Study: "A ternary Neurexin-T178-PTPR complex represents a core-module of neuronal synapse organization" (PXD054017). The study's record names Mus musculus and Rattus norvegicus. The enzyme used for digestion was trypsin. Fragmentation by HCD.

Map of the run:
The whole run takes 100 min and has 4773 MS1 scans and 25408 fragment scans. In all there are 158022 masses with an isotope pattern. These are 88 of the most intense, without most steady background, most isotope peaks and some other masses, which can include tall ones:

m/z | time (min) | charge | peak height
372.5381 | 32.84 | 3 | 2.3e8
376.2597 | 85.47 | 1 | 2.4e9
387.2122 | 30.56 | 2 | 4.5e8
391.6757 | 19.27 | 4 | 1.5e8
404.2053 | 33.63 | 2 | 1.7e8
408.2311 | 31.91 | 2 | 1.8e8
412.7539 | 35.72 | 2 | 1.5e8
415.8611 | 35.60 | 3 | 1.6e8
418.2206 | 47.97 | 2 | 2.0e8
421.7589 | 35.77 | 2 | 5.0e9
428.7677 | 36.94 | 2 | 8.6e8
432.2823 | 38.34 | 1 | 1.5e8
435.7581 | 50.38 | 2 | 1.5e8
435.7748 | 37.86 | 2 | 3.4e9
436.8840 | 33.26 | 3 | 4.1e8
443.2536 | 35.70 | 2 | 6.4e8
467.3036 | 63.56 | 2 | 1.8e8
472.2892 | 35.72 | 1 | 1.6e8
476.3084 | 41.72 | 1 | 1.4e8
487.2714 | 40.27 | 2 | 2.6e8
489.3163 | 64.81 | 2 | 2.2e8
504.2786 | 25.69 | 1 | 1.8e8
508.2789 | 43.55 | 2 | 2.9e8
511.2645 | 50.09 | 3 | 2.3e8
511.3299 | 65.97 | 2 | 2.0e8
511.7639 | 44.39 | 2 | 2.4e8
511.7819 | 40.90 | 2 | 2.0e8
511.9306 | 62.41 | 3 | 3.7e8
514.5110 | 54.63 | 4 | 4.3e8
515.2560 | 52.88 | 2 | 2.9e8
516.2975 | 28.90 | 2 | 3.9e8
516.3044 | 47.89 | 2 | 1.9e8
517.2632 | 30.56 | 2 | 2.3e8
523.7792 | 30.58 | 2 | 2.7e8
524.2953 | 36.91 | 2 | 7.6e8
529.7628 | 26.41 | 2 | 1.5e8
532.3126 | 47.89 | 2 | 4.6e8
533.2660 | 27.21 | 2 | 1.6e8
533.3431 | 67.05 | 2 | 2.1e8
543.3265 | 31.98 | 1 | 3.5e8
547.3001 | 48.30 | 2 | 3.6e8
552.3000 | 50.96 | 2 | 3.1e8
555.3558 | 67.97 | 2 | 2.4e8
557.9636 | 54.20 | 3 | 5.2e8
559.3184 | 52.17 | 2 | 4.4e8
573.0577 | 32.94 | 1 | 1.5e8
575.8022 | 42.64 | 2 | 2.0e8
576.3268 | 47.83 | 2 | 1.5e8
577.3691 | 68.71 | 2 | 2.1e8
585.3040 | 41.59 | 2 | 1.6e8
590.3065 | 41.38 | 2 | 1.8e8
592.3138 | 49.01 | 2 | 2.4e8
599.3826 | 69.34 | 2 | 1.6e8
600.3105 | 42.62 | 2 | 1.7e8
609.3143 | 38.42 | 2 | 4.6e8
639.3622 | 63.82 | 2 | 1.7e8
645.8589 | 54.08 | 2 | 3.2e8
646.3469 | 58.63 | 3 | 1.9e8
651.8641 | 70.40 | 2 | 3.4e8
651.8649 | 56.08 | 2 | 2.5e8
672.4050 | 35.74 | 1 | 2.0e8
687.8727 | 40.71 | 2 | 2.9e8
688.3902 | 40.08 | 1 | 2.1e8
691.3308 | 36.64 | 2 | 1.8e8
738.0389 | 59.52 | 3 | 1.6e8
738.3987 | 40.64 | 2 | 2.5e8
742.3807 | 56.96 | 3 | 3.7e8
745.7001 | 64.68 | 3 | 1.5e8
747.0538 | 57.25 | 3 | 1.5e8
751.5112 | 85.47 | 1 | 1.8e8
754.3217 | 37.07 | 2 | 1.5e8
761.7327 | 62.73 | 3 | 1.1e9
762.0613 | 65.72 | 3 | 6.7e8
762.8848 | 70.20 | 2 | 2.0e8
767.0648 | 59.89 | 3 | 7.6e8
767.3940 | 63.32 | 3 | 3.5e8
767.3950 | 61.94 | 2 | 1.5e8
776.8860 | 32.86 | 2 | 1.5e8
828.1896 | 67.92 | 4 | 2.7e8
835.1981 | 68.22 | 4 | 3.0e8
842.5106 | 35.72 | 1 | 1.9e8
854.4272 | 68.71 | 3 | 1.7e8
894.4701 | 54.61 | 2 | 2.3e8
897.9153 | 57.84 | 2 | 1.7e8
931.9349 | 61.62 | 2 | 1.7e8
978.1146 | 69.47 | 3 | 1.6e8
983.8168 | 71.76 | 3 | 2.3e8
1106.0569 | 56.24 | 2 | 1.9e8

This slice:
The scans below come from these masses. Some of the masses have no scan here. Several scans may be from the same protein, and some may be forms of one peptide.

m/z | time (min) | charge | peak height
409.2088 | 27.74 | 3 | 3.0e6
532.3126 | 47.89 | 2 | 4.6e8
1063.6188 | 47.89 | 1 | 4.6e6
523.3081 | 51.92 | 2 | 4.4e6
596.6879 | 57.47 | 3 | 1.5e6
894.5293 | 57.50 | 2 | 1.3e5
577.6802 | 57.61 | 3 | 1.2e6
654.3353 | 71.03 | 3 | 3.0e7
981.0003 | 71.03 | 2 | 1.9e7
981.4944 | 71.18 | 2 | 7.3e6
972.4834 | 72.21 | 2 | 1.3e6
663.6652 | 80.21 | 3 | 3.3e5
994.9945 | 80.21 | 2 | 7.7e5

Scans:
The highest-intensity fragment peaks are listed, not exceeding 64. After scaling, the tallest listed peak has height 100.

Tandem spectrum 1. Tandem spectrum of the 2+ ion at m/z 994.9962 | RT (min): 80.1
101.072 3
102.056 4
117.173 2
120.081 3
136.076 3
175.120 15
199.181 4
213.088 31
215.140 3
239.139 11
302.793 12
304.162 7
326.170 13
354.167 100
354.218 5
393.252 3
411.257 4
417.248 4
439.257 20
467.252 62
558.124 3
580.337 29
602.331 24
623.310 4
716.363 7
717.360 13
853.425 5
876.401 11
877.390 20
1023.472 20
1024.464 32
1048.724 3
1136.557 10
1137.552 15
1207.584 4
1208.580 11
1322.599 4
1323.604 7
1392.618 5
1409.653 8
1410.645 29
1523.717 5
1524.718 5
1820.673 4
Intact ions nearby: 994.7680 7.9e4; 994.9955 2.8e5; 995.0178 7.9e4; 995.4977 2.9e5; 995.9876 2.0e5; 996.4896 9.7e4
Assignments: 175.12 [y1 +R], 304.16 [y2 +E], 417.25 [y3 +I], 602.33 [y5 +GQ], 716.36 [y6 +N], 876.40 [y7 +C[+57.0215]], 1023.47 [y8 +F], 1136.56 [y9 +L], 1207.58 [y10 +A], 1409.65 [y12 +SD], 239.14 [b2 +[+27.9949]-LP], 354.17 [b3 +D], 467.25 [b4 +L], 580.34 [b5 +I], 853.43 [b8 +SDA], 1392.62 [y12-NH3], 326.17 [a3], 439.26 [a4], 213.09 [int(PD)], 101.07 [immonium Q], 102.06 [immonium E], 120.08 [immonium F]
Top hit: [+27.9949]-LPDLISDALFC[+57.0215]NGQIER [90%]

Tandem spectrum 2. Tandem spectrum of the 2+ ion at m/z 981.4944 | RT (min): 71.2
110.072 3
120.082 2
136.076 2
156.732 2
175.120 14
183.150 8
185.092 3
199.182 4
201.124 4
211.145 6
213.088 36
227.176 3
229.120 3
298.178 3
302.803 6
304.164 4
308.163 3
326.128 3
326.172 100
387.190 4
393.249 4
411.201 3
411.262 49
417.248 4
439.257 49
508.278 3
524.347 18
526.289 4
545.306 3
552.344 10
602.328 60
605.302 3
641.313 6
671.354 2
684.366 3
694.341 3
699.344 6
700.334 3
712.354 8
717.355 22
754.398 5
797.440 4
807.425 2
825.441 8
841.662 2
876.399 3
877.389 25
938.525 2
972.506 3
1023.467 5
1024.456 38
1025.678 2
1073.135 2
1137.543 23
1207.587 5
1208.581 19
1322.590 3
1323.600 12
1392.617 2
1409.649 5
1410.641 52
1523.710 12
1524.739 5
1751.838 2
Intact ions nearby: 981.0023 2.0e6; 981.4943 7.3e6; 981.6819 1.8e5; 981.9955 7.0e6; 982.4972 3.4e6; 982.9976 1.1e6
Compared with scan 1, this peptide measures about 27.00 Da lighter. Recurring here: scan 1's y1, y2, y3 and y5.
Assignments: 175.12 [y1 +R], 304.16 [y2 +E], 417.25 [y3 +I], 545.31 [y4 +Q], 602.33 [y5 +G], 717.36 [y6 +N[+0.9840]], 877.39 [y7 +C[+57.0215]], 1024.46 [y8 +F], 1137.54 [y9 +L], 1208.58 [y10 +A], 1323.60 [y11 +D], 1410.64 [y12 +S], 1523.71 [y13 +I], 1751.84 [y15 +DL], 211.15 [b2 +LP], 326.17 [b3 +D], 439.26 [b4 +L], 552.34 [b5 +I], 754.40 [b7 +SD], 825.44 [b8 +A], 938.53 [b9 +L], 699.34 [y6-H2O], 700.33 [y6-NH3], 1392.62 [y12-H2O], 308.16 [b3-H2O], 807.43 [b8-H2O], 183.15 [a2], 298.18 [a3], 411.26 [a4], 524.35 [a5], 797.44 [a8], 185.09 [int(PD-CO)], 199.18 [int(LI-CO)], 201.12 [int(IS)], 213.09 [int(PD)], 227.18 [int(LI)], 229.12 [int(DL)], 387.19 [int(ISDA)], 526.29 [int(PDLIS)], 641.31 [int(PDLISD)], 120.08 [immonium F]
Top hit: LPDLISDALFC[+57.0215]N[+0.9840]GQIER [99%]

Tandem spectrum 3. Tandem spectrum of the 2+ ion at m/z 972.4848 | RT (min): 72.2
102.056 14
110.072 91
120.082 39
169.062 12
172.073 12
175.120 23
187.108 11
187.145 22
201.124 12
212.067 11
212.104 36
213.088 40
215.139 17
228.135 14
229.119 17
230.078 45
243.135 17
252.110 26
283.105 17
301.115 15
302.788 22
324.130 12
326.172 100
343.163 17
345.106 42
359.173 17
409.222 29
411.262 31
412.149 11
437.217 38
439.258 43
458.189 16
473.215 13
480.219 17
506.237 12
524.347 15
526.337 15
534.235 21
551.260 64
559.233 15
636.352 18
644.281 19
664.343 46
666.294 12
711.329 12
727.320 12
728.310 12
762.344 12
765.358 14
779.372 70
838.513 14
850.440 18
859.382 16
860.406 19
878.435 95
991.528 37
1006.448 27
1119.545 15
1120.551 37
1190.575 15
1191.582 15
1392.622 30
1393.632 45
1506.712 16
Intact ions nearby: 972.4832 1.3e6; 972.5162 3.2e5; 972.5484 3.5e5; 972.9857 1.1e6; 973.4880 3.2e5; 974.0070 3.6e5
Assignments: 175.12 [y1 +R], 859.38 [y7], 1006.45 [y8 +F], 1119.55 [y9 +L], 1190.58 [y10 +A], 1392.62 [y12 +SD], 326.17 [b3 +LPD], 439.26 [b4 +L], 551.26 [y9-H2O^2], 411.26 [a4], 283.11 [int(N[-17.0265]GQ)], 102.06 [immonium E], 120.08 [immonium F], 1191.58 [y10 iso1], 1393.63 [y12 iso1]
Top hit: LPDLISDALFC[+57.0215]N[-17.0265]GQIER [45%] or LPDLISDALFC[+57.0215]NGQ[-17.0265]IER [25%]
Localization is not certain.

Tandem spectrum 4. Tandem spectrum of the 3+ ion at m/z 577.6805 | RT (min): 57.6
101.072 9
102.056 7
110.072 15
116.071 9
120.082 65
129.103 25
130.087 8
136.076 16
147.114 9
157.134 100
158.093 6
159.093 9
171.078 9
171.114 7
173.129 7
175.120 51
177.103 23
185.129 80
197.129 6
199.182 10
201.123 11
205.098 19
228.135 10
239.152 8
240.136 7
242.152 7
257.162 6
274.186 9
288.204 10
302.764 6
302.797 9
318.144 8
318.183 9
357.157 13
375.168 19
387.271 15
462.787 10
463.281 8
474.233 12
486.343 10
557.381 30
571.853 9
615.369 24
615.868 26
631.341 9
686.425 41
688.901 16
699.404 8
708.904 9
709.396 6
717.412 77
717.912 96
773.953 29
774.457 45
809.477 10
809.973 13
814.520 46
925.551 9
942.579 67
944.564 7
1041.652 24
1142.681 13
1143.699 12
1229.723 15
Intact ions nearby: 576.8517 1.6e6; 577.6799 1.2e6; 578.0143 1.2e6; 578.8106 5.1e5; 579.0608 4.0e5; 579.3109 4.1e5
Assignments: 175.12 [y1 +R], 274.19 [y2 +V], 387.27 [y3 +L], 486.34 [y4 +V], 557.38 [y5 +A], 686.43 [y6 +E], 814.52 [y7 +K], 942.58 [y8 +Q], 1041.65 [y9 +V], 1142.68 [y10 +T], 571.85 [y10^2], 1229.72 [y11 +S], 615.37 [y11^2], 688.90 [y12^2 +F], 717.41 [y13^2 +G], 773.95 [y14^2 +I], 809.48 [y15^2 +A], 185.13 [b2 +LA], 158.09 [y1-NH3], 257.16 [y2-NH3], 925.55 [y8-NH3], 462.79 [y8-H2O^2], 463.28 [y8-NH3^2], 708.90 [y13-NH3^2], 157.13 [a2], 171.11 [int(IG)], 173.13 [int(TV-CO)], 177.10 [int(GF-CO)], 201.12 [int(TV)], 205.10 [int(GF)], 228.14 [int(VQ)], 242.15 [int(AIG)], 318.18 [int(IGF)], 101.07 [immonium Q], 102.06 [immonium E], 120.08 [immonium F], 615.87 [y11^2 iso1], 717.91 [y13^2 iso1], 774.46 [y14^2 iso1], 809.97 [y15^2 iso1]
Top hit: LAIGFSTVQKEAVLVR [99%]

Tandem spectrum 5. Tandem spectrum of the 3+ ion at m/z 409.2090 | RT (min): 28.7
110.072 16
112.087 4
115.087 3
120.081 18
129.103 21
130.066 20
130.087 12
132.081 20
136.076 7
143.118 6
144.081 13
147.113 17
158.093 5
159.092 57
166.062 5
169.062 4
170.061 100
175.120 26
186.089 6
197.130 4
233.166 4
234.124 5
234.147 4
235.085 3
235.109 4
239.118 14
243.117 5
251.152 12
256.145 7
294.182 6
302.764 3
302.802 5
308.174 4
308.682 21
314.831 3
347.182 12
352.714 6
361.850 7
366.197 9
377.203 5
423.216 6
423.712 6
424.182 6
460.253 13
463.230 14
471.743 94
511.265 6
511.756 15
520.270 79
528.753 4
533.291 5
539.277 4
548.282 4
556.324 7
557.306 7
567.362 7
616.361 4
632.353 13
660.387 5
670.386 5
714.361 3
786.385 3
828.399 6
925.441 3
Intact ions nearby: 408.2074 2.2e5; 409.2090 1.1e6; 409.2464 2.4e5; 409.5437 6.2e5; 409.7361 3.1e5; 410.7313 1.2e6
Assignments: 175.12 [y1 +R], 460.25 [y4 +PST], 616.36 [y5 +R], 308.68 [y5^2], 366.20 [y6^2 +D], 423.22 [y7^2 +N], 471.74 [y8^2 +P], 314.83 [y8^3], 520.27 [y9^2 +P], 347.18 [y9^3], 158.09 [y1-NH3], 714.36 [y6-NH3], 828.40 [y7-NH3], 463.23 [y8-NH3^2], 511.27 [y9-H2O^2], 511.76 [y9-NH3^2], 256.15 [a2], 424.18 [int(PPND)], 112.09 [immonium R-NH3], 159.09 [immonium W]
Top hit: WPPNDRPSTR [99%]

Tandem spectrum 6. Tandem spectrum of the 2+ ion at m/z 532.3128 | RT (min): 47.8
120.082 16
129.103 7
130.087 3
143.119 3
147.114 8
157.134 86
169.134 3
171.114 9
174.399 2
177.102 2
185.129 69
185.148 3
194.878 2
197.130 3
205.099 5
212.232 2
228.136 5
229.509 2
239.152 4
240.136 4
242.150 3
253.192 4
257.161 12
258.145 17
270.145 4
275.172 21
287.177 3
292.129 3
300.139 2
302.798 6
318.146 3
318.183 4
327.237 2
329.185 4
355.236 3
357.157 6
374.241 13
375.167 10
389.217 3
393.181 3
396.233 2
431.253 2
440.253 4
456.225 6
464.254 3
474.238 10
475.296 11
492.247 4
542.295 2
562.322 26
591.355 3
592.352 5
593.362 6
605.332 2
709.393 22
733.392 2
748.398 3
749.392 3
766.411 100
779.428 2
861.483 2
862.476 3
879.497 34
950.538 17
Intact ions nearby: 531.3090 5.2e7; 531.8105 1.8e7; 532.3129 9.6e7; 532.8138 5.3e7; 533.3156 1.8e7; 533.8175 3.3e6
Compared with scan 4, the neutral mass is about 667.41 Da lighter. Recurring here: that scan's b2. Shifted by that mass, divided by the ion's charge: that scan's y7 to 147.11 (y1 here), y8 to 275.17 (y2 here), y9 to 374.24 (y3 here), y11 to 562.32 (y5 here), y14^2 to 440.25 (y8^2 here).
Assignments: 147.11 [y1 +K], 275.17 [y2 +Q], 374.24 [y3 +V], 562.32 [y5 +ST], 709.39 [y6 +F], 766.41 [y7 +G], 879.50 [y8 +I], 440.25 [y8^2], 950.54 [y9 +A], 185.13 [b2 +LA], 355.24 [b4 +IG], 129.10 [y1-H2O], 130.09 [y1-NH3], 257.16 [y2-H2O], 258.15 [y2-NH3], 748.40 [y7-H2O], 749.39 [y7-NH3], 861.48 [y8-H2O], 862.48 [y8-NH3], 157.13 [a2], 143.12 [int(IG-CO)], 171.11 [int(IG)], 177.10 [int(GF-CO)], 205.10 [int(GF)], 228.14 [int(VQ)], 242.15 [int(AIG)], 292.13 [int(GFS)], 318.18 [int(IGF)], 329.19 [int(TVQ)], 393.18 [int(GFST)], 120.08 [immonium F]
Top hit: LAIGFSTVQK [99%]

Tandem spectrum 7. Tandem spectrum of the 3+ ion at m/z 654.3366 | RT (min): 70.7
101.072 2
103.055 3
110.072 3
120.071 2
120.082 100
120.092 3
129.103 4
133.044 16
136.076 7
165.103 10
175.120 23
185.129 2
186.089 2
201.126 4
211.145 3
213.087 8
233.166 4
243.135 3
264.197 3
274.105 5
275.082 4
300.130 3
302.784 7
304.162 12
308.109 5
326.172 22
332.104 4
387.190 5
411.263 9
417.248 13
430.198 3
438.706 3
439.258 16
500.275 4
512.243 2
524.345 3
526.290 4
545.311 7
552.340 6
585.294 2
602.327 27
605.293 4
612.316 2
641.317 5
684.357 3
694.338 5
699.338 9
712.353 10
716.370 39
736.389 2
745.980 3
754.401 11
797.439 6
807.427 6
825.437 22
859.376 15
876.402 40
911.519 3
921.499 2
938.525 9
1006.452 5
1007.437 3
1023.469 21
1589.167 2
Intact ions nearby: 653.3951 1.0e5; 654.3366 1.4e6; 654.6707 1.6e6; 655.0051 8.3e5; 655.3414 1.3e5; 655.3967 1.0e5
Against scan 2, the neutral mass is about 0.99 Da lighter. The peaks in common include scan 2's b7, b8, b9, y1, y2, y3, y4 and y5. Moved by the same mass: that scan's y6 to 716.37, y7 to 876.40, y8 to 1023.47.
Assignments: 175.12 [y1 +R], 304.16 [y2 +E], 417.25 [y3 +I], 545.31 [y4 +Q], 602.33 [y5 +G], 716.37 [y6 +N], 876.40 [y7 +C[+57.0215]], 438.71 [y7^2], 1023.47 [y8 +F], 512.24 [y8^2], 211.15 [b2 +LP], 326.17 [b3 +D], 439.26 [b4 +L], 552.34 [b5 +I], 754.40 [b7 +SD], 825.44 [b8 +A], 938.53 [b9 +L], 585.29 [y5-NH3], 699.34 [y6-NH3], 859.38 [y7-NH3], 1006.45 [y8-NH3], 736.39 [b7-H2O], 807.43 [b8-H2O], 411.26 [a4], 524.35 [a5], 797.44 [a8], 185.13 [int(AL)], 186.09 [int(GQ)], 201.13 [int(IS)], 213.09 [int(PD)], 243.14 [int(IE)], 274.11 [int(SDA)], 275.08 [int(C[+57.0215]N)], 300.13 [int(NGQ)], 308.11 [int(FC[+57.0215])], 332.10 [int(C[+57.0215]NG)], 387.19 [int(ISDA)], 526.29 [int(PDLIS)], 641.32 [int(PDLISD)], 101.07 [immonium Q], 120.08 [immonium F], 133.04 [immonium C(cam)]
Top hit: LPDLISDALFC[+57.0215]NGQIER [99%]

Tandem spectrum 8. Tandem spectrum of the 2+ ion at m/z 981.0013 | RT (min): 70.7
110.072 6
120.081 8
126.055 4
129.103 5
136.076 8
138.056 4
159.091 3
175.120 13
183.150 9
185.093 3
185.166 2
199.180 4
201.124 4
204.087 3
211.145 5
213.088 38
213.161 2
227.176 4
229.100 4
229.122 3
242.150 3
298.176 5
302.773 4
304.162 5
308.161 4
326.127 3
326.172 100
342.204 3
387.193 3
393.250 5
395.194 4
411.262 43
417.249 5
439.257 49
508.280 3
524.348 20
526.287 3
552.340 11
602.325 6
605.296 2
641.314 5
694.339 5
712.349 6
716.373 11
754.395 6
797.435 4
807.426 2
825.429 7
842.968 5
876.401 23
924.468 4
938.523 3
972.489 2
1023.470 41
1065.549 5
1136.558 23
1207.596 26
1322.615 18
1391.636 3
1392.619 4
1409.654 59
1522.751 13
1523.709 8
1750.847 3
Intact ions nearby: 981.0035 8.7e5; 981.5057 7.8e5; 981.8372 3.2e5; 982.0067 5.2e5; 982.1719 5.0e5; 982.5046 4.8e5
Same neutral mass as scan 7, in a different charge state and at about the same time. Shared peaks include that scan's b9, y1, y2, y3, y5, y6, y7 and y8.
Assignments: 175.12 [y1 +R], 304.16 [y2 +E], 417.25 [y3 +I], 602.33 [y5 +GQ], 716.37 [y6 +N], 876.40 [y7 +C[+57.0215]], 1023.47 [y8 +F], 1136.56 [y9 +L], 1207.60 [y10 +A], 1322.62 [y11 +D], 1409.65 [y12 +S], 1522.75 [y13 +I], 1750.85 [y15 +DL], 211.15 [b2 +LP], 326.17 [b3 +D], 439.26 [b4 +L], 552.34 [b5 +I], 754.40 [b7 +SD], 825.43 [b8 +A], 938.52 [b9 +L], 1391.64 [y12-H2O], 1392.62 [y12-NH3], 308.16 [b3-H2O], 807.43 [b8-H2O], 183.15 [a2], 298.18 [a3], 411.26 [a4], 524.35 [a5], 972.49 [parent-NH3^2], 185.09 [int(PD-CO)], 199.18 [int(LI-CO)], 201.12 [int(IS)], 213.09 [int(PD)], 227.18 [int(LI)], 242.15 [int(QI)], 342.20 [int(DLI)], 526.29 [int(PDLIS)], 641.31 [int(PDLISD)], 120.08 [immonium F]
Top hit: LPDLISDALFC[+57.0215]NGQIER [99%]

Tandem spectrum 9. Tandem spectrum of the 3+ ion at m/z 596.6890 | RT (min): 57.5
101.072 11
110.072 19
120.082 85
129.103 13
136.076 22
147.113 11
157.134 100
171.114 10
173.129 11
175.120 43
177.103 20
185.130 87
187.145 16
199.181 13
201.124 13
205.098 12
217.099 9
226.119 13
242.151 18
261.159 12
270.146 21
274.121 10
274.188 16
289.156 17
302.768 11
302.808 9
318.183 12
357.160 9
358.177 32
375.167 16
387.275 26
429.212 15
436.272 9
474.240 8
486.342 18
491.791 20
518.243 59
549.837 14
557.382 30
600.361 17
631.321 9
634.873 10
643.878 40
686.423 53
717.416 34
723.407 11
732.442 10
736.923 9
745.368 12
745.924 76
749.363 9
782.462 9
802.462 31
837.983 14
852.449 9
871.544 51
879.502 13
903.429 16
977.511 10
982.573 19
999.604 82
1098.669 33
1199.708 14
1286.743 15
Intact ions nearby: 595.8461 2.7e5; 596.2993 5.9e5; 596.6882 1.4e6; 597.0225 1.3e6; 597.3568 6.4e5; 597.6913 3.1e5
Relative to scan 4, this peptide measures about 57.03 Da heavier. The peaks in common include that scan's b2, y1, y2, y3, y4, y5 and y6. Shifted by that mass, divided by the ion's charge: that scan's y7 to 871.54, y8 to 999.60, y9 to 1098.67, y10 to 1199.71, y10^2 to 600.36.
Assignments: 175.12 [y1 +R], 274.19 [y2 +V], 387.28 [y3 +L], 486.34 [y4 +V], 557.38 [y5 +A], 686.42 [y6 +E], 871.54 [y7 +K[+57.0215]], 436.27 [y7^2], 999.60 [y8 +Q], 1098.67 [y9 +V], 549.84 [y9^2], 1199.71 [y10 +T], 600.36 [y10^2], 1286.74 [y11 +S], 643.88 [y11^2], 717.42 [y12^2 +F], 745.92 [y13^2 +G], 802.46 [y14^2 +I], 837.98 [y15^2 +A], 185.13 [b2 +LA], 982.57 [y8-NH3], 491.79 [y8-NH3^2], 634.87 [y11-H2O^2], 736.92 [y13-H2O^2], 157.13 [a2], 171.11 [int(IG)], 173.13 [int(TV-CO)], 177.10 [int(GF-CO)], 201.12 [int(TV)], 205.10 [int(GF)], 242.15 [int(AIG)], 318.18 [int(IGF)], 101.07 [immonium Q], 120.08 [immonium F]
Top hit: LAIGFSTVQK[+57.0215]EAVLVR [90%]

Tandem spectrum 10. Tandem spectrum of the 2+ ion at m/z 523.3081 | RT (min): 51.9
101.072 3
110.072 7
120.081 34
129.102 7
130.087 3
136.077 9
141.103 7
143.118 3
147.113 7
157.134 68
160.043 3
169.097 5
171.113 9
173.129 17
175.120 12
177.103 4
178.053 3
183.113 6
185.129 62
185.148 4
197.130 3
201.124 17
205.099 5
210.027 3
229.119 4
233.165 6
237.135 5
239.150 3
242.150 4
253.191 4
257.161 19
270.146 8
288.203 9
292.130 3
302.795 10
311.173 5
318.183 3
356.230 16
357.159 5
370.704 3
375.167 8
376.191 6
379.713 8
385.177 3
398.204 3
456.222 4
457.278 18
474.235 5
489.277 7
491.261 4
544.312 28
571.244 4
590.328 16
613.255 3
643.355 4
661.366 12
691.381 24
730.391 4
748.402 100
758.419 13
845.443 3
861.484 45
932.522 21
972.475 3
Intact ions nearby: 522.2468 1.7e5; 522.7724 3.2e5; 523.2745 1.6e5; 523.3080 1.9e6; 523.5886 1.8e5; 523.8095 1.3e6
Assignments: no ion series assigned
Top hit: not identified

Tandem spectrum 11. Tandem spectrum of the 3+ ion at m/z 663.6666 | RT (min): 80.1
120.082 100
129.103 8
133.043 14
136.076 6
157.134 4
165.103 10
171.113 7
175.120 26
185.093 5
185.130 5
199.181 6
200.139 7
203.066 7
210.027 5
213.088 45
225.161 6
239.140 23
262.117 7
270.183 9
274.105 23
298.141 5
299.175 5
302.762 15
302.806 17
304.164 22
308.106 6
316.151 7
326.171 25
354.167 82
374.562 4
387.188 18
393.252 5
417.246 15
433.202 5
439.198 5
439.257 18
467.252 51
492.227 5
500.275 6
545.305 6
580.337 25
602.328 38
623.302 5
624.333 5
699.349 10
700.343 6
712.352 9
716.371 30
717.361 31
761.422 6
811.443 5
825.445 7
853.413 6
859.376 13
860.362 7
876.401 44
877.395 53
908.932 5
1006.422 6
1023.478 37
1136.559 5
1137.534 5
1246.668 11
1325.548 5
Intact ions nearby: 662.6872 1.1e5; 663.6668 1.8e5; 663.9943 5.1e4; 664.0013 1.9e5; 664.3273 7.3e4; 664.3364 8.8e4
Same neutral mass as scan 1, in a different charge state and at about the same time. The peaks in common include that scan's y1, y2, y3, y5, y6, y7, y8 and y9.
Assignments: 175.12 [y1 +R], 304.16 [y2 +E], 417.25 [y3 +I], 545.31 [y4 +Q], 602.33 [y5 +G], 716.37 [y6 +N], 876.40 [y7 +C[+57.0215]], 1023.48 [y8 +F], 1136.56 [y9 +L], 239.14 [b2 +[+27.9949]-LP], 354.17 [b3 +D], 467.25 [b4 +L], 580.34 [b5 +I], 699.35 [y6-NH3], 859.38 [y7-NH3], 326.17 [a3], 439.26 [a4], 157.13 [int(AL-CO)], 185.09 [int(PD-CO)], 185.13 [int(AL)], 203.07 [int(SD)], 213.09 [int(PD)], 274.11 [int(SDA)], 298.14 [int(ISD-H2O)], 299.18 [int(GQI)], 308.11 [int(FC[+57.0215])], 316.15 [int(ISD)], 387.19 [int(ISDA)], 492.23 [int(ALFC[+57.0215])], 120.08 [immonium F], 133.04 [immonium C(cam)]
Top hit: [+27.9949]-LPDLISDALFC[+57.0215]NGQIER [90%]

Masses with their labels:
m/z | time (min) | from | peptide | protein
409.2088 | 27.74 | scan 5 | WPPNDRPSTR | Nrxn1 (or a close relative)
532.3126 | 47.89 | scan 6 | LAIGFSTVQK | Nrxn1
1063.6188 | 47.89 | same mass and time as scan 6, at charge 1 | LAIGFSTVQK | Nrxn1
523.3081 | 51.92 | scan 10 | not assigned | -
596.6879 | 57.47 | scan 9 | LAIGFSTVQK[+57.0215]EAVLVR | Nrxn1
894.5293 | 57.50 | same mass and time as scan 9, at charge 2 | LAIGFSTVQK[+57.0215]EAVLVR | Nrxn1
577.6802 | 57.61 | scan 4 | LAIGFSTVQKEAVLVR | Nrxn1
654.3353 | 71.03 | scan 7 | LPDLISDALFC[+57.0215]NGQIER | Nrxn1
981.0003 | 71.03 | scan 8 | LPDLISDALFC[+57.0215]NGQIER | Nrxn1
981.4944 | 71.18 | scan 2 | LPDLISDALFC[+57.0215]N[+0.9840]GQIER | Nrxn1
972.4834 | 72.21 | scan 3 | LPDLISDALFC[+57.0215]N[-17.0265]GQIER (only a guess) | Nrxn1, if the peptide is right
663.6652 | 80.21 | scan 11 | [+27.9949]-LPDLISDALFC[+57.0215]NGQIER | Nrxn1
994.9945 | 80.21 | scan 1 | [+27.9949]-LPDLISDALFC[+57.0215]NGQIER | Nrxn1

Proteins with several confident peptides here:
- Scans 1, 2, 4, 5, 6, 7, 8, 9 and 11: 4 peptides of Neurexin-1 (Nrxn1, Q63372, Rattus norvegicus). These scans cover residues 1085-1101, 1162-1171 and 1175-1190 of its 1530 residues. 1 of the peptides could also come from a close relative. Scan 3 may belong here too.